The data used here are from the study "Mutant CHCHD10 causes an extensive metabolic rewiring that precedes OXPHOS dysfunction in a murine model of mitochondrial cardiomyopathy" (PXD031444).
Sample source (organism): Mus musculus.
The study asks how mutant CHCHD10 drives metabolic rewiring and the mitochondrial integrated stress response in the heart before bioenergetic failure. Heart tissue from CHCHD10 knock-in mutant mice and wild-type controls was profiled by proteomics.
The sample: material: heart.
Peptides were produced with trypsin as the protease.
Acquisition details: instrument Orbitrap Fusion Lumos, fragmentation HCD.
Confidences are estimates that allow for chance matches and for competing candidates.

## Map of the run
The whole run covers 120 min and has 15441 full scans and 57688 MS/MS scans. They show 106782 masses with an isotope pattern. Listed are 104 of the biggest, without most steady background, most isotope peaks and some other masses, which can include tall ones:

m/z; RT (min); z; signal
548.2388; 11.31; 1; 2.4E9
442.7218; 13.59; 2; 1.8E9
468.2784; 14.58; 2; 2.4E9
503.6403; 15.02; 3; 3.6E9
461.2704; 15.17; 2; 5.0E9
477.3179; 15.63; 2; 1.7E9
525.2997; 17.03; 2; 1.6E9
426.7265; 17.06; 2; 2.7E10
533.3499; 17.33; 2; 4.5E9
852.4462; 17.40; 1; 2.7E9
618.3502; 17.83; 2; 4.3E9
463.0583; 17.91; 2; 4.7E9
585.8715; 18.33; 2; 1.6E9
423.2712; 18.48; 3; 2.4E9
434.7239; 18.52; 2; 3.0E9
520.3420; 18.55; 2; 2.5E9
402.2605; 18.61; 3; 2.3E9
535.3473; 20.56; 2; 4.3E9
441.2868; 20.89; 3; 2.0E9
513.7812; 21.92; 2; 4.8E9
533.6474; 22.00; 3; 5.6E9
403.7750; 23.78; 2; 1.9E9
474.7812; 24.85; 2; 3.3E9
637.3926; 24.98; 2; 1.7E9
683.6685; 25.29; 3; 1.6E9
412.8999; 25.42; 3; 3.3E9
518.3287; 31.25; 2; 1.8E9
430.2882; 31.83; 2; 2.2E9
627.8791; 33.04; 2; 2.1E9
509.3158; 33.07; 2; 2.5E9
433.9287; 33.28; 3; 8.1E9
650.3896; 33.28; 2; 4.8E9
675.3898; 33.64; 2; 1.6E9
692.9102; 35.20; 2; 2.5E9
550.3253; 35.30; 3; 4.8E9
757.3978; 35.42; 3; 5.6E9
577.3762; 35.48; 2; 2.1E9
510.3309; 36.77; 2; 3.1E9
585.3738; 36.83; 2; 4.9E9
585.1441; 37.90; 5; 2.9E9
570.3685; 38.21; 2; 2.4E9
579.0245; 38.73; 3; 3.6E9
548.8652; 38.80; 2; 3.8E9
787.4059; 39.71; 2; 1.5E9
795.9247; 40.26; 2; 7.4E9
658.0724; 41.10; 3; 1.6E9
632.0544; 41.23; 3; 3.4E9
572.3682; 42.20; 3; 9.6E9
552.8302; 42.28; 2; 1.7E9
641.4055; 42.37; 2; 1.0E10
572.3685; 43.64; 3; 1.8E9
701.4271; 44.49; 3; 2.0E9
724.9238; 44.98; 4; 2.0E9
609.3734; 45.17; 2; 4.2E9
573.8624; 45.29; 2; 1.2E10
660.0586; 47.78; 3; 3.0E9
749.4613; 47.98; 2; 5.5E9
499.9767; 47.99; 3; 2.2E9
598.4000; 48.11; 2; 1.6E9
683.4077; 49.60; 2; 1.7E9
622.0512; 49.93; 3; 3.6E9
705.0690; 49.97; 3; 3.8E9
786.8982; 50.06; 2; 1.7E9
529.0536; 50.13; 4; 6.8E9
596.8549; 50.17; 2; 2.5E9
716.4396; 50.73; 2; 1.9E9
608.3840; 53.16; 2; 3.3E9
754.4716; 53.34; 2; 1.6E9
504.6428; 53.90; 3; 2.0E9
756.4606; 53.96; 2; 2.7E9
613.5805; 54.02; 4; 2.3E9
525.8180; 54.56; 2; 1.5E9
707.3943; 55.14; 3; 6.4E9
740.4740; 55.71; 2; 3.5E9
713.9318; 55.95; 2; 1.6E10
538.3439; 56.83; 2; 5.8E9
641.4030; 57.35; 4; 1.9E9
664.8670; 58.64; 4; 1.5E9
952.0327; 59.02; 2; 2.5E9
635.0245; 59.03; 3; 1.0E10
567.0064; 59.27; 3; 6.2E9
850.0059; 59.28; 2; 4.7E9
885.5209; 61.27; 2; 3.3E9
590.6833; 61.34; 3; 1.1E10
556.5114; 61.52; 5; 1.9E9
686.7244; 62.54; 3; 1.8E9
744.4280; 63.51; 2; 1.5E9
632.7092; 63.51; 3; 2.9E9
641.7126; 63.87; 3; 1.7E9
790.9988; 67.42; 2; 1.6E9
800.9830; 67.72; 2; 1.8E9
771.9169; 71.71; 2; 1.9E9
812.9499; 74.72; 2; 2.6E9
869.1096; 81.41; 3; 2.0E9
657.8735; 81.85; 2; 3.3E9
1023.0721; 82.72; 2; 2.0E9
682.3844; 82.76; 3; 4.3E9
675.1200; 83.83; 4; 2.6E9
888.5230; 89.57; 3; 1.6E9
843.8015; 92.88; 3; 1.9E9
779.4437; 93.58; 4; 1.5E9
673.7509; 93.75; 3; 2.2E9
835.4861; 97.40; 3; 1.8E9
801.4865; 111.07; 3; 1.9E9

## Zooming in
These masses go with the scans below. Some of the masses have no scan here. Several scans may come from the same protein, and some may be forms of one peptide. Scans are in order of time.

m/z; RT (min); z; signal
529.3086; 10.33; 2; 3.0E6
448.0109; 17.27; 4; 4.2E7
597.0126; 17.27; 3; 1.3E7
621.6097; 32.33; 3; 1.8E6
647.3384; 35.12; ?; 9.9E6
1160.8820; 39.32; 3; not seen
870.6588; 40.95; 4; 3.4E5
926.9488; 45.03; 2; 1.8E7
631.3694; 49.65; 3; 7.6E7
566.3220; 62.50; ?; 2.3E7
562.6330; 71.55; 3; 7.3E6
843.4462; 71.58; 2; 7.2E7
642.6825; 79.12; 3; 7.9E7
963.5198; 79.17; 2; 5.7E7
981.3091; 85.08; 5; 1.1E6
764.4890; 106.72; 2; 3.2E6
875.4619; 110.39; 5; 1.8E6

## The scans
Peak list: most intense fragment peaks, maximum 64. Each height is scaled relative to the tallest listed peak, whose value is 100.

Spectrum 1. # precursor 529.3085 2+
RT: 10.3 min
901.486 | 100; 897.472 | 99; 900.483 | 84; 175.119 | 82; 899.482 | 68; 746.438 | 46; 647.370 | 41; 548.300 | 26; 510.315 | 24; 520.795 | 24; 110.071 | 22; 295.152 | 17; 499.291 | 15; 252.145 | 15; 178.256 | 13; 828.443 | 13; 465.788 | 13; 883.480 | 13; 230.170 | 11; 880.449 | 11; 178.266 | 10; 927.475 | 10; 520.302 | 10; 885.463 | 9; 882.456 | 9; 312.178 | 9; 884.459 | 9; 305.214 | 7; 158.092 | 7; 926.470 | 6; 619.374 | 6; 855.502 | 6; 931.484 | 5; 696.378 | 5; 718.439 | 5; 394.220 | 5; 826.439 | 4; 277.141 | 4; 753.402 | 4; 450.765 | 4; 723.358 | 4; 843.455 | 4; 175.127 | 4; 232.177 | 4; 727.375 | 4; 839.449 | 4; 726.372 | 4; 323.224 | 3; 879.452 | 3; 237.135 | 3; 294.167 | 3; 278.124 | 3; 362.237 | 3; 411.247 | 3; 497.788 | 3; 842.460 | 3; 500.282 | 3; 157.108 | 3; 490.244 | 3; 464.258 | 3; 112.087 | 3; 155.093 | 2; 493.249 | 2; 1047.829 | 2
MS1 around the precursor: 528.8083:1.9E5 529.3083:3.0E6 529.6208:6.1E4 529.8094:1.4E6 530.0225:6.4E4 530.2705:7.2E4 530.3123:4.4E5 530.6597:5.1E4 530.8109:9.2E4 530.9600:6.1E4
Hits:
  [+304.2071]-GGEVVHR: 99%
Protein: Protein phosphatase PTC7 homolog (Pptc7, Q6NVE9)
Explained peaks: [(110.07, "Imm-H"), (112.09, "Imm-R-NH3"), (157.11, "y1-H2O"), (158.09, "y1-NH3"), (175.12, "y1"), (294.17, "y2-H2O"), (295.15, "y2-NH3"), (305.21, "tag ion"), (312.18, "y2"), (362.24, "b1"), (394.22, "y3-NH3"), (411.25, "y3"), (510.32, "y4"), (520.30, "precursor-H2O++"), (520.80, "precursor-NH3++"), (548.30, "b3"), (619.37, "a4"), (647.37, "b4"), (696.38, "y6"), (718.44, "a5"), (746.44, "b5")]

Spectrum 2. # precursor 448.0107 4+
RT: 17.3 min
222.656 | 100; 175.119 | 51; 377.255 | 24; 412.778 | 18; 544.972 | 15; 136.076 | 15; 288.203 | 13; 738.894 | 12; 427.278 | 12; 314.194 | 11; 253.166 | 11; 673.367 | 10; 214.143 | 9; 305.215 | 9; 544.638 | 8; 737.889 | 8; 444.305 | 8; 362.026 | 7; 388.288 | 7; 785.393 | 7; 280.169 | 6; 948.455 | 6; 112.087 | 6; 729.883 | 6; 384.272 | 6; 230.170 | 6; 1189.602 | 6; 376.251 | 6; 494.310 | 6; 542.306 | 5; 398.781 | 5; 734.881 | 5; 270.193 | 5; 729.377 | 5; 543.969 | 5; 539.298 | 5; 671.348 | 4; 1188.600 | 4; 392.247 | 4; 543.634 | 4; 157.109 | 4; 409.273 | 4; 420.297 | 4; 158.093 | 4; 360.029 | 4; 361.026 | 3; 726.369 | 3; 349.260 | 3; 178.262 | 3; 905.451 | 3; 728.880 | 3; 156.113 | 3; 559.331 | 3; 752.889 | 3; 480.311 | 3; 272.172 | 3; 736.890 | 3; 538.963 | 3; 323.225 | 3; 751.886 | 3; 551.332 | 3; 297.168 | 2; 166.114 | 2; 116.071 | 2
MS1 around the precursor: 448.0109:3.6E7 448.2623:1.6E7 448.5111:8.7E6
Hits:
  [+304.2071]-SK[+304.2071]YNEDIRR: 99%
Protein: Mitochondrial fission 1 protein (Fis1, Q9CQ92)
Explained peaks: [(112.09, "Imm-R-NH3"), (136.08, "Imm-Y"), (157.11, "y1-H2O"), (158.09, "y1-NH3"), (166.11, "y2++"), (175.12, "y1"), (214.14, "y3-NH3++"), (222.66, "y3++"), (270.19, "int IR"), (280.17, "y4++"), (305.22, "tag ion"), (314.19, "y2-NH3"), (392.25, "b1"), (412.78, "b2++"), (427.28, "y3-NH3"), (444.31, "y3"), (494.31, "b3++"), (542.31, "y4-NH3"), (551.33, "b4++"), (559.33, "y4"), (671.35, "y5-NH3"), (673.37, "b6++"), (785.39, "y6-NH3"), (948.46, "y7-NH3")]

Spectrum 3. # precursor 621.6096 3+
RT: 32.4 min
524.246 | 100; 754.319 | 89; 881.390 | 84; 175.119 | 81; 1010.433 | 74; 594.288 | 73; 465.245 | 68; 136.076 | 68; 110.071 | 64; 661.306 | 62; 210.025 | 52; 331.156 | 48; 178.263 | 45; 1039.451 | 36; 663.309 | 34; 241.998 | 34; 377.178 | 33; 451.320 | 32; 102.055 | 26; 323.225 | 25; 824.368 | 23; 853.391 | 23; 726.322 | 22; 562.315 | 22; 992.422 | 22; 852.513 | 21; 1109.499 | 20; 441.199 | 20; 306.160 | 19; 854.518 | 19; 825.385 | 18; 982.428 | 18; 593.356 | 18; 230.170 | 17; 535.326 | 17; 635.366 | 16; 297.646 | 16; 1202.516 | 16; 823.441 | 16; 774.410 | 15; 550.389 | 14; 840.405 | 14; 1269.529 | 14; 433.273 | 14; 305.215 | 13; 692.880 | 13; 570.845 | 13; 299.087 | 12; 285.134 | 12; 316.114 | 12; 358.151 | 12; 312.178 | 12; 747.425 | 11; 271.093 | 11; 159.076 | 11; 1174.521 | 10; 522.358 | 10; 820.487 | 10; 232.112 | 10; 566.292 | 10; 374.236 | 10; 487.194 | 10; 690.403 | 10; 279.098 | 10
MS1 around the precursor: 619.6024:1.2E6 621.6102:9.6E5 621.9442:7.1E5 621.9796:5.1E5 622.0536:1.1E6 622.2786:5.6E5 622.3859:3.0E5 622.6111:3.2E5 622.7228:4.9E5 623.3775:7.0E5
Hits:
  [+304.2071]-C[+57.0215]EC[+57.0215]VEGYHFSDR: 99%
Protein: Nidogen-1 (Nid1, P10493)
Explained peaks: [(102.06, "Imm-E"), (110.07, "Imm-H"), (136.08, "Imm-Y"), (175.12, "y1"), (285.13, "int HF"), (305.22, "tag ion"), (331.16, "y5++"), (358.15, "int GYH"), (377.18, "y3"), (441.20, "y7++"), (465.25, "b1"), (487.19, "int EGYH"), (524.25, "y4"), (566.29, "a2"), (594.29, "b2"), (661.31, "y5"), (726.32, "a3"), (754.32, "b3"), (824.37, "y6"), (853.39, "b4"), (881.39, "y7"), (982.43, "b5"), (992.42, "y8-H2O"), (1010.43, "y8"), (1039.45, "b6"), (1109.50, "y9"), (1174.52, "a7"), (1202.52, "b7"), (1269.53, "y10")]

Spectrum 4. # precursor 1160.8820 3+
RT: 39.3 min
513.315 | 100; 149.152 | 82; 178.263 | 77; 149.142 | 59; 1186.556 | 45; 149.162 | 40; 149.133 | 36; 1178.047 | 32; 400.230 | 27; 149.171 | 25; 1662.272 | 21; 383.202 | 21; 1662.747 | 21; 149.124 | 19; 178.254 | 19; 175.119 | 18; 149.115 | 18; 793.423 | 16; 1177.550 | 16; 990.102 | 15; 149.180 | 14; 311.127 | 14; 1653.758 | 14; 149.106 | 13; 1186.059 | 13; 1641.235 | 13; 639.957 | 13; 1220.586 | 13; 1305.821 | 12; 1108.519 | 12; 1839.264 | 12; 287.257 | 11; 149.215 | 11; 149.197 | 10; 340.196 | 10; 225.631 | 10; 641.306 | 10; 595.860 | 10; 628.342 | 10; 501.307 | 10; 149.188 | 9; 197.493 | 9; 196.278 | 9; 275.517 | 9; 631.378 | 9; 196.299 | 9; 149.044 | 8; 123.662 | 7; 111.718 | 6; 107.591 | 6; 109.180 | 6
Hits:
  [+304.2071]-GTC[+57.0215]VAAEDQRPINYC[+57.0215]ETGLHNC[+57.0215]DIPQR isolated at M+2: 85%
Protein: Nidogen-1 (Nid1, P10493)
Explained peaks: [(175.12, "y1"), (383.20, "y3-NH3"), (400.23, "y3"), (513.32, "y4"), (628.34, "y5"), (793.42, "b5"), (1108.52, "b8"), (1177.55, "y19-NH3++"), (1178.05, "y19-NH3++ isotope"), (1186.06, "y19++"), (1186.56, "y19++ isotope"), (1220.59, "b19++")]

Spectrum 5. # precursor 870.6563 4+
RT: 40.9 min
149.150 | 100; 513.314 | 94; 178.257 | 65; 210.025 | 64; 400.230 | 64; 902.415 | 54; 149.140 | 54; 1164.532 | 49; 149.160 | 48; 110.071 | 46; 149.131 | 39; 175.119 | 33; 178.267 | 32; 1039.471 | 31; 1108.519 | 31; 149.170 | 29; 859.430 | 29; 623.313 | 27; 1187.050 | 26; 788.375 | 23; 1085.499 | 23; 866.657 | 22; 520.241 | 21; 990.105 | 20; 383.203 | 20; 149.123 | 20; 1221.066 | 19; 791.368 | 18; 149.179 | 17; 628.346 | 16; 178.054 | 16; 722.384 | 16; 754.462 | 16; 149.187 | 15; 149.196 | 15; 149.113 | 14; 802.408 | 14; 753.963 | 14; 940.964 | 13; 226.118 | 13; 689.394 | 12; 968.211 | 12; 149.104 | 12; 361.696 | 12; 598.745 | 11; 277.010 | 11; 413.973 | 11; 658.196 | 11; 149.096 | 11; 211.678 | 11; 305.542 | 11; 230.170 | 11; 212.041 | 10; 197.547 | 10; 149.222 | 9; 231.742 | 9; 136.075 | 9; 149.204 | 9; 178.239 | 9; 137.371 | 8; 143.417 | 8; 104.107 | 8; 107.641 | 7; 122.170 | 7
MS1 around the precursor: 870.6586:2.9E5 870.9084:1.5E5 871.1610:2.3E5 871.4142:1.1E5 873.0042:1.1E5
Hits:
  [+304.2071]-GTC[+57.0215]VAAEDQ[+0.9840]RPINYC[+57.0215]ETGLHNC[+57.0215]DIPQR: 80%
  [+304.2071]-GTC[+57.0215]VAAEDQRPIN[+0.9840]YC[+57.0215]ETGLHNC[+57.0215]DIPQR: 15%
Same sequence; the site is what is uncertain.
Protein: Nidogen-1 (Nid1, P10493)
Explained peaks, taking the likeliest candidate: [(110.07, "Imm-H"), (136.08, "Imm-Y"), (175.12, "y1"), (226.12, "int PQ"), (383.20, "y3-NH3"), (400.23, "y3"), (513.31, "y4"), (520.24, "y8++"), (623.31, "b3"), (628.35, "y5"), (722.38, "b4"), (788.38, "y6"), (791.37, "y19+++"), (802.41, "b12++"), (859.43, "b13++"), (902.42, "y7"), (940.96, "b14++"), (1039.47, "y8"), (1085.50, "b16++"), (1108.52, "b8"), (1164.53, "b18++"), (1221.07, "b19++")]

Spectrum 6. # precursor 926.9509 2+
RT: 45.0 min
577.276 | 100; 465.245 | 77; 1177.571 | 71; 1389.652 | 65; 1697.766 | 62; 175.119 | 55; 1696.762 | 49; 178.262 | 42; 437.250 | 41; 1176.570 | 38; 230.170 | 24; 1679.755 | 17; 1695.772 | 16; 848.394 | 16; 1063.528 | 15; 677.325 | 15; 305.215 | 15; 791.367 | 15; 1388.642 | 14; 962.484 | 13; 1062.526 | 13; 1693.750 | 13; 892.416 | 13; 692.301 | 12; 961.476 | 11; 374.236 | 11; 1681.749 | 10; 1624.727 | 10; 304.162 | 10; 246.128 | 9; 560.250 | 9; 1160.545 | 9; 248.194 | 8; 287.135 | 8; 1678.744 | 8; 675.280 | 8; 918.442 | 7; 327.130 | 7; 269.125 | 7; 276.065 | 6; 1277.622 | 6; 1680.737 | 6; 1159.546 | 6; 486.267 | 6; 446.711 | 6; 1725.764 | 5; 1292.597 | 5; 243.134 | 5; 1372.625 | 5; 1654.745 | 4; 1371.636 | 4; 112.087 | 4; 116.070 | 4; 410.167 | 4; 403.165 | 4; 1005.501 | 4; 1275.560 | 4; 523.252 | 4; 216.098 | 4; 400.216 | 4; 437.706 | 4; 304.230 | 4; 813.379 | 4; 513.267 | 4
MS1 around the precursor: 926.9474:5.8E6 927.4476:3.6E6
Hits:
  [+304.2071]-C[+57.0215]PDNTLGVDC[+57.0215]IER: 99%
Protein: Nidogen-1 (Nid1, P10493)
Explained peaks: [(112.09, "Imm-R-NH3"), (175.12, "y1"), (216.10, "int NT"), (243.13, "int IE"), (276.07, "int DC[+57.0215]"), (287.14, "y2-NH3"), (304.16, "y2"), (305.22, "tag ion"), (327.13, "int PDN"), (400.22, "y3-NH3"), (403.17, "int C[+57.0215]IE"), (437.25, "a1"), (465.25, "b1"), (523.25, "y9-NH3++"), (560.25, "y4-NH3"), (577.28, "y4"), (675.28, "y5-NH3"), (677.33, "b3"), (692.30, "y5"), (791.37, "b4"), (848.39, "y7"), (892.42, "b5"), (961.48, "y8"), (1005.50, "b6"), (1062.53, "b7"), (1063.53, "b7 isotope"), (1159.55, "y10-NH3"), (1176.57, "y10"), (1388.64, "y12")]

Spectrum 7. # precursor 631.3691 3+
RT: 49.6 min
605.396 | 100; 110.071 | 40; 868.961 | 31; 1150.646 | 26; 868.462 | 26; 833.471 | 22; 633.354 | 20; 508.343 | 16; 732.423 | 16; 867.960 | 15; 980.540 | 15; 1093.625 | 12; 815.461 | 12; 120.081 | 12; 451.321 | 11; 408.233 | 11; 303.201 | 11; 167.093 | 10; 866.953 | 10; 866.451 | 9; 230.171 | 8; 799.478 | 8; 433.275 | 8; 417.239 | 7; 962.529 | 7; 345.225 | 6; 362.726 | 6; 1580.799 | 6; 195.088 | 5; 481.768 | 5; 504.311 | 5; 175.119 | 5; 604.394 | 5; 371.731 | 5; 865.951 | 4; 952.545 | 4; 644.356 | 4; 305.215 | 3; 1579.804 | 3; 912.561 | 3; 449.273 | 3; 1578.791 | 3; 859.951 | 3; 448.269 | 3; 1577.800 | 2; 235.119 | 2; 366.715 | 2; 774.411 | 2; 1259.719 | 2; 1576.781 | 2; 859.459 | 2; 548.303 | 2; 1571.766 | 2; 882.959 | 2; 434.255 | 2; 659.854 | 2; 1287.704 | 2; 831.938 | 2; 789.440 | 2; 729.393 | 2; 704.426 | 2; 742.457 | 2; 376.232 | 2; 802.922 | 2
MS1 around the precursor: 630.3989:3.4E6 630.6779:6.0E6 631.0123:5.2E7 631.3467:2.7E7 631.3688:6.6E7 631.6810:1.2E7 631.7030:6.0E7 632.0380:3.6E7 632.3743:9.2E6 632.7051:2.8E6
Hits:
  [+304.2071]-QAEVTFLGHPGK[+304.2071]: 99%
Protein: Nidogen-1 (Nid1, P10493)
Explained peaks: [(110.07, "Imm-H"), (120.08, "Imm-F"), (167.09, "int GH-CO"), (195.09, "int GH"), (235.12, "int HP"), (303.20, "y3++"), (305.22, "tag ion"), (371.73, "y4++"), (433.28, "b1"), (448.27, "y6-NH3++"), (451.32, "y1"), (504.31, "b2"), (508.34, "y2"), (605.40, "y3"), (633.35, "b3"), (644.36, "b9++"), (704.43, "a4"), (732.42, "b4"), (742.46, "y4"), (799.48, "y5"), (815.46, "b5-H2O"), (833.47, "b5"), (912.56, "y6"), (952.55, "a6"), (962.53, "b6-H2O"), (980.54, "b6"), (1093.63, "b7"), (1150.65, "b8"), (1287.70, "b9")]

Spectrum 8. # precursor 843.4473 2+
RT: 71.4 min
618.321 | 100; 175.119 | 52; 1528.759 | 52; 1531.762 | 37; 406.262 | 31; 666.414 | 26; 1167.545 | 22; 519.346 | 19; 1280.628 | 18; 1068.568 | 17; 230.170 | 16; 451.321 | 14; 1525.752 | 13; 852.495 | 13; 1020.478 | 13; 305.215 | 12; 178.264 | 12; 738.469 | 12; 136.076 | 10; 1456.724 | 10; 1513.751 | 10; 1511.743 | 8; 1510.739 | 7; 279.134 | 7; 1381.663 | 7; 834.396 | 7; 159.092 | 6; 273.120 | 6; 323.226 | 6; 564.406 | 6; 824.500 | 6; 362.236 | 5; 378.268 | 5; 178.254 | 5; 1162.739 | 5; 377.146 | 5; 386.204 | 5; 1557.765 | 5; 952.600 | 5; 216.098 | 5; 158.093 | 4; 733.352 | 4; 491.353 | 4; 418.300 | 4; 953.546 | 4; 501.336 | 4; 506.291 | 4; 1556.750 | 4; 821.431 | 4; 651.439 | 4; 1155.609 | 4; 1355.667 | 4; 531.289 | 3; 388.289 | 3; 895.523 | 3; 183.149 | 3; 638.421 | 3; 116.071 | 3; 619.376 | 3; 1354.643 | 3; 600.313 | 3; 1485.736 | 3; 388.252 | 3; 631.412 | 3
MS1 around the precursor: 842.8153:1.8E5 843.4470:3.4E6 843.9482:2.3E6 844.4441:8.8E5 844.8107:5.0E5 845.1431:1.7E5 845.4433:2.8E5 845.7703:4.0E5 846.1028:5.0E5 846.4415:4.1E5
Hits:
  [+304.2071]-TIFWTDSQLDR: 99%
Protein: Nidogen-1 (Nid1, P10493)
Explained peaks: [(158.09, "y1-NH3"), (159.09, "Imm-W"), (175.12, "y1"), (216.10, "int SQ"), (273.12, "y2-NH3"), (305.22, "tag ion"), (378.27, "a1"), (386.20, "y3-NH3"), (406.26, "b1"), (491.35, "a2"), (501.34, "b2-H2O"), (519.35, "b2"), (531.29, "y4"), (600.31, "y5-H2O"), (618.32, "y5"), (638.42, "a3"), (666.41, "b3"), (733.35, "y6"), (824.50, "a4"), (834.40, "y7"), (852.50, "b4"), (953.55, "b5"), (1020.48, "y8"), (1068.57, "b6"), (1155.61, "b7"), (1167.55, "y9"), (1280.63, "y10")]

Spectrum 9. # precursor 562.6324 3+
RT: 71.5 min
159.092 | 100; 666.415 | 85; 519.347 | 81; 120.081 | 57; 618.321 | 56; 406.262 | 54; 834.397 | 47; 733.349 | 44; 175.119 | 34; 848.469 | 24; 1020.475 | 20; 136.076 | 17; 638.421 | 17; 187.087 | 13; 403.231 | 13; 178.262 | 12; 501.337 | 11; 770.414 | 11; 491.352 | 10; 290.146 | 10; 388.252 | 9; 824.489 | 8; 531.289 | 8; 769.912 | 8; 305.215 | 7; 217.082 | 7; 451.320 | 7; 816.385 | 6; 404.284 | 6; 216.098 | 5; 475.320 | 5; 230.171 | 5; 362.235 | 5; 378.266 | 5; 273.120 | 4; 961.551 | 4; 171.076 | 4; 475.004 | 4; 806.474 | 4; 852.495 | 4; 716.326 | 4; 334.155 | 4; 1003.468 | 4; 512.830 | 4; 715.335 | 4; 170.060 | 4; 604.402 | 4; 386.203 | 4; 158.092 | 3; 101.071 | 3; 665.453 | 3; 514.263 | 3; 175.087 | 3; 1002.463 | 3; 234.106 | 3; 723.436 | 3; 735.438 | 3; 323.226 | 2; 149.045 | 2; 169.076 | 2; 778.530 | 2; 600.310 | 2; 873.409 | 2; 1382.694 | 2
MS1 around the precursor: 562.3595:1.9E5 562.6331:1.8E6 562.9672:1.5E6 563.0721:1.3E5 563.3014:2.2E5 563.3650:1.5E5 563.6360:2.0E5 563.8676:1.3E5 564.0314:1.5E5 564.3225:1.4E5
Same neutral mass as scan 8, in a different charge state and at about the same time. The peaks in common include scan 8's b3, b4, y1, y4, y5, y6, y7 and y8.
Hits:
  [+304.2071]-TIFWTDSQLDR: 99%
Protein: Nidogen-1 (Nid1, P10493)
Explained peaks: [(101.07, "Imm-Q"), (120.08, "Imm-F"), (158.09, "y1-NH3"), (159.09, "Imm-W"), (175.12, "y1"), (216.10, "int SQ"), (217.08, "int TD"), (273.12, "y2-NH3"), (290.15, "y2"), (305.22, "tag ion"), (334.16, "int FW"), (378.27, "a1"), (386.20, "y3-NH3"), (403.23, "y3"), (406.26, "b1"), (491.35, "a2"), (501.34, "b2-H2O"), (514.26, "y4-NH3"), (519.35, "b2"), (531.29, "y4"), (600.31, "y5-H2O"), (618.32, "y5"), (638.42, "a3"), (666.42, "b3"), (715.34, "y6-H2O"), (716.33, "y6-NH3"), (733.35, "y6"), (816.39, "y7-H2O"), (834.40, "y7"), (852.50, "b4"), (1002.46, "y8-H2O"), (1020.48, "y8")]

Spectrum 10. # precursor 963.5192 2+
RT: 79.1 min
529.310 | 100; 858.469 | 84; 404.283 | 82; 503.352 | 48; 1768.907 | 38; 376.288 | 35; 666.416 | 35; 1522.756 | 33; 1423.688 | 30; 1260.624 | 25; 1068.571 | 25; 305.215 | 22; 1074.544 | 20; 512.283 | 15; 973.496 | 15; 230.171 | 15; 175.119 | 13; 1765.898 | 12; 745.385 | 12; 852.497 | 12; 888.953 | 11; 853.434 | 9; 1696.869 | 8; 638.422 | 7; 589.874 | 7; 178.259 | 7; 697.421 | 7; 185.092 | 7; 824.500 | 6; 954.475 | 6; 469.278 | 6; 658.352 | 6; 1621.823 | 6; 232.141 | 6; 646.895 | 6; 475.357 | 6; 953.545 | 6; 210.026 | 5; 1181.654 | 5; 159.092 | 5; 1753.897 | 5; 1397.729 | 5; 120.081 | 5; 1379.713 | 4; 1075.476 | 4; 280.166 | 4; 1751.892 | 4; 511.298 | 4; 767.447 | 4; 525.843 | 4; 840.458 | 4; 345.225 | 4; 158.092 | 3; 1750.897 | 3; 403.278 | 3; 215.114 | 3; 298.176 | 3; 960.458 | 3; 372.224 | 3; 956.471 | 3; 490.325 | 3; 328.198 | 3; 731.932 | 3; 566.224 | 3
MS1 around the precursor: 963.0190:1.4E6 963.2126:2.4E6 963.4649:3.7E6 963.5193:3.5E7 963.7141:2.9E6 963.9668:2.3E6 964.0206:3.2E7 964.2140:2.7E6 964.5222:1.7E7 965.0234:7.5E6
Hits:
  [+304.2071]-VVYWTDISEPSIGR: 99%
Protein: Nidogen-1 (Nid1, P10493)
Explained peaks: [(158.09, "y1-NH3"), (159.09, "Imm-W"), (175.12, "y1"), (185.09, "int PS"), (215.11, "y2-NH3"), (232.14, "y2"), (280.17, "int PSI-H2O"), (298.18, "int PSI"), (305.22, "tag ion"), (328.20, "y3-NH3"), (345.23, "y3"), (376.29, "a1"), (404.28, "b1"), (475.36, "a2"), (503.35, "b2"), (511.30, "y5-H2O"), (512.28, "y5-NH3"), (529.31, "y5"), (566.22, "int YWTD"), (638.42, "a3"), (658.35, "y6"), (666.42, "b3"), (745.39, "y7"), (824.50, "a4"), (840.46, "y8-H2O"), (852.50, "b4"), (858.47, "y8"), (953.55, "b5"), (956.47, "y9-NH3"), (973.50, "y9"), (1068.57, "b6"), (1074.54, "y10"), (1181.65, "b7"), (1260.62, "y11"), (1379.71, "b9-H2O"), (1397.73, "b9"), (1423.69, "y12"), (1522.76, "y13")]

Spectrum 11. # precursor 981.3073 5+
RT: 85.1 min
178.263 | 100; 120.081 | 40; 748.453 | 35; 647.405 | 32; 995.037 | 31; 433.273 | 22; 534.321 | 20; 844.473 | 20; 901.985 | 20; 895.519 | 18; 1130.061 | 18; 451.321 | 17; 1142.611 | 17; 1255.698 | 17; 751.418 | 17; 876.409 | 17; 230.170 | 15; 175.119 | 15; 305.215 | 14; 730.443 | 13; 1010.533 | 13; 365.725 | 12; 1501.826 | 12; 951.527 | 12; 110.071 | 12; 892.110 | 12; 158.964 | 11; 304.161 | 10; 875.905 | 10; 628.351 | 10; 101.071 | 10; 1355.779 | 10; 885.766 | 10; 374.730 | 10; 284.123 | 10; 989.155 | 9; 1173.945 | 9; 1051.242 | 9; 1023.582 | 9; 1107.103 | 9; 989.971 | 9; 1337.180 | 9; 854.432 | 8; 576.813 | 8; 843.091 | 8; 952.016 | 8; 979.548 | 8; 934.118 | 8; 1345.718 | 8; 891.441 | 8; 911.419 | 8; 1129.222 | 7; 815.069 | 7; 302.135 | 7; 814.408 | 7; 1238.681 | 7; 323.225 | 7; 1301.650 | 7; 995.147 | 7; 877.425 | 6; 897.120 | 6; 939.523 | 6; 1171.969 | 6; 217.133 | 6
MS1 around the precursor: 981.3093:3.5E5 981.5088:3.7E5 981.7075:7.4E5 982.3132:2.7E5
Hits:
  [+304.2071]-QTITFQEC[+57.0215]AHDDARPALPSTQQLSVDSVFVLYNK[+304.2071]EER isolated at M+1: 90%
Protein: Nidogen-1 (Nid1, P10493)
Explained peaks: [(101.07, "Imm-Q"), (110.07, "Imm-H"), (120.08, "Imm-F"), (175.12, "y1"), (284.12, "int SVD-H2O"), (302.14, "int SVD"), (304.16, "y2"), (305.22, "tag ion"), (433.27, "b1"), (534.32, "b2"), (628.35, "y7++"), (647.41, "b3"), (730.44, "b4-H2O"), (748.45, "b4"), (751.42, "y9++"), (815.07, "b19+++"), (844.47, "y11++"), (875.91, "b12++"), (876.41, "b12++ isotope"), (891.44, "b21+++"), (895.52, "b5"), (901.99, "y12++"), (911.42, "b13++"), (934.12, "b22+++"), (951.53, "y13++"), (979.55, "y5"), (995.04, "y14++"), (1023.58, "b6"), (1051.24, "y25+++"), (1107.10, "y16-NH3++"), (1130.06, "b17++"), (1142.61, "y6"), (1238.68, "y7-NH3"), (1255.70, "y7"), (1501.83, "y9")]

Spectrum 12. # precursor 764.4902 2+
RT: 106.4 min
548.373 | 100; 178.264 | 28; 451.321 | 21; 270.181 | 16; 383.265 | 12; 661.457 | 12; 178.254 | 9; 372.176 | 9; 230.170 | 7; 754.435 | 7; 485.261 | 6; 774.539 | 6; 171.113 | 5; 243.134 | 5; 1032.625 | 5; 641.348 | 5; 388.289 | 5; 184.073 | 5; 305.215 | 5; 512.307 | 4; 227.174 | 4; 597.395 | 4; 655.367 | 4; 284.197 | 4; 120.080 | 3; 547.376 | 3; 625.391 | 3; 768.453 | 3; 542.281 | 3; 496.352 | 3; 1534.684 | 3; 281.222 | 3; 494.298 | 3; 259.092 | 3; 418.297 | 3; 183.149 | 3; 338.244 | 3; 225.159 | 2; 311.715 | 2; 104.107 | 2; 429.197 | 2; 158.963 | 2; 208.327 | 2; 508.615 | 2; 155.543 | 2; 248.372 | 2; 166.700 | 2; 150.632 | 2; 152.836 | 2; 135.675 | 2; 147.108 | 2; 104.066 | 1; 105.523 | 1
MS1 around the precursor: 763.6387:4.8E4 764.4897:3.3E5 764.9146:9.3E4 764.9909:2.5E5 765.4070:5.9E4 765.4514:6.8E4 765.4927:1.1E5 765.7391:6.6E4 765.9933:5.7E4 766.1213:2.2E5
Hits:
  GIVLLEELLPK[+304.2071]: 99%
Protein: Mitochondrial fission 1 protein (Fis1, Q9CQ92)
Explained peaks: [(171.11, "b2"), (227.17, "int LL"), (243.13, "int LE"), (259.09, "int EE"), (270.18, "b3"), (305.22, "tag ion"), (372.18, "int LEE"), (383.27, "b4"), (451.32, "y1"), (485.26, "int LLEE"), (496.35, "b5"), (548.37, "y2"), (597.40, "a6"), (625.39, "b6"), (661.46, "y3"), (754.44, "b7"), (774.54, "y4"), (1032.63, "y6")]

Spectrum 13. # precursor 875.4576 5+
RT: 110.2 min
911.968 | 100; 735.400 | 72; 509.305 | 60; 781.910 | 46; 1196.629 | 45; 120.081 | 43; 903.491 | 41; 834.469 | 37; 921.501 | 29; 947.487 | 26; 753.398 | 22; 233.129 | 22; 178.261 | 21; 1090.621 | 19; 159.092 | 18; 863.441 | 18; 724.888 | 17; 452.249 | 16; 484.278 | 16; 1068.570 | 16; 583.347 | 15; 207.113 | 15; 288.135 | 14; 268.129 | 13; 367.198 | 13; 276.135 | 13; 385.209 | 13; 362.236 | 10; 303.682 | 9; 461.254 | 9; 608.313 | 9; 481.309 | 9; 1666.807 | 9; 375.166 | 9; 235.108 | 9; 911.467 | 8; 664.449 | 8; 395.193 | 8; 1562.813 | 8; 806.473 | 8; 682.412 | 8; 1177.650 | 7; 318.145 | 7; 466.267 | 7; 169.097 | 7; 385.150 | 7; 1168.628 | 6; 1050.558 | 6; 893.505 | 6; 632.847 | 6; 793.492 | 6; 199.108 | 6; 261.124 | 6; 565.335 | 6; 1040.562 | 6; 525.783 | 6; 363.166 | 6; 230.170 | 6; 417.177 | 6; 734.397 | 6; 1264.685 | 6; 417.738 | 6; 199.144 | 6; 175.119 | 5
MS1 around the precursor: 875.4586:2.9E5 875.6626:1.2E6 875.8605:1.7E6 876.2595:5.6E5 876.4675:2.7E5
Hits:
  [+304.2071]-GFPEVSFQPTSVVVVTWESVAPYGGPSSSPAEEGK[+304.2071]R: 99%
Protein: Nidogen-1 (Nid1, P10493)
Explained peaks: [(120.08, "Imm-F"), (159.09, "Imm-W"), (169.10, "int AP"), (175.12, "y1"), (199.11, "int PT"), (199.14, "int VV"), (207.11, "int SF-CO"), (233.13, "int PY-CO"), (235.11, "int SF"), (261.12, "int PY"), (276.14, "int FQ"), (288.14, "int TW"), (318.15, "int PYG"), (362.24, "b1"), (363.17, "int SFQ"), (375.17, "int PYGG"), (385.21, "int PTSV"), (417.18, "int TWE"), (481.31, "a2"), (484.28, "int PTSVV"), (509.31, "b2"), (583.35, "int PTSVVV"), (608.31, "y15+++"), (632.85, "y9++"), (664.45, "y3"), (724.89, "y11++"), (735.40, "b4"), (753.40, "y12++"), (781.91, "y13++"), (793.49, "y4"), (806.47, "a5"), (834.47, "b5"), (863.44, "y14++"), (893.51, "a6"), (903.49, "b6-H2O"), (911.97, "y15++"), (921.50, "b6"), (947.49, "y16++"), (1050.56, "b7-H2O"), (1068.57, "b7"), (1090.62, "y7"), (1168.63, "a8"), (1177.65, "y8"), (1196.63, "b8"), (1264.69, "y9"), (1562.81, "y13")]

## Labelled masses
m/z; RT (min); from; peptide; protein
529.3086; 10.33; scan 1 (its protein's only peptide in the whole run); [+304.2071]-GGEVVHR; Pptc7 (rests on one peptide)
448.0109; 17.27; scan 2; [+304.2071]-SK[+304.2071]YNEDIRR; Fis1
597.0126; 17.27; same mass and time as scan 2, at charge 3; [+304.2071]-SK[+304.2071]YNEDIRR; Fis1
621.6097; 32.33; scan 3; [+304.2071]-C[+57.0215]EC[+57.0215]VEGYHFSDR; Nid1
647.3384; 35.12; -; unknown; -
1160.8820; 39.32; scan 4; [+304.2071]-GTC[+57.0215]VAAEDQRPINYC[+57.0215]ETGLHNC[+57.0215]DIPQR isolated at M+2; Nid1
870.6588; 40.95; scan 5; [+304.2071]-GTC[+57.0215]VAAEDQ[+0.9840]RPINYC[+57.0215]ETGLHNC[+57.0215]DIPQR (site uncertain); Nid1
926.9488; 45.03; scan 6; [+304.2071]-C[+57.0215]PDNTLGVDC[+57.0215]IER; Nid1
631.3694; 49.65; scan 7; [+304.2071]-QAEVTFLGHPGK[+304.2071]; Nid1
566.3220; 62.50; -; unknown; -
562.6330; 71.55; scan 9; [+304.2071]-TIFWTDSQLDR; Nid1
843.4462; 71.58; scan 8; [+304.2071]-TIFWTDSQLDR; Nid1
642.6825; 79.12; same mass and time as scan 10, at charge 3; [+304.2071]-VVYWTDISEPSIGR; Nid1
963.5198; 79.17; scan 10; [+304.2071]-VVYWTDISEPSIGR; Nid1
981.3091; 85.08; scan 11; [+304.2071]-QTITFQEC[+57.0215]AHDDARPALPSTQQLSVDSVFVLYNK[+304.2071]EER isolated at M+1; Nid1
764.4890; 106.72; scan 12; GIVLLEELLPK[+304.2071]; Fis1
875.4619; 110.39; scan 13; [+304.2071]-GFPEVSFQPTSVVVVTWESVAPYGGPSSSPAEEGK[+304.2071]R; Nid1

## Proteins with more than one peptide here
- Scans 2 and 12: 2 peptides of Mitochondrial fission 1 protein (Fis1, Q9CQ92). These scans cover residues 45-64 of its 152 residues.
- Scans 3, 4, 5, 6, 7, 8, 9, 10, 11 and 13: 8 peptides of Nidogen-1 (Nid1, P10493). These scans cover residues 141-176, 517-528, 609-645, 734-772, 989-1002, 1032-1042 and 1232-1244 of its 1245 residues.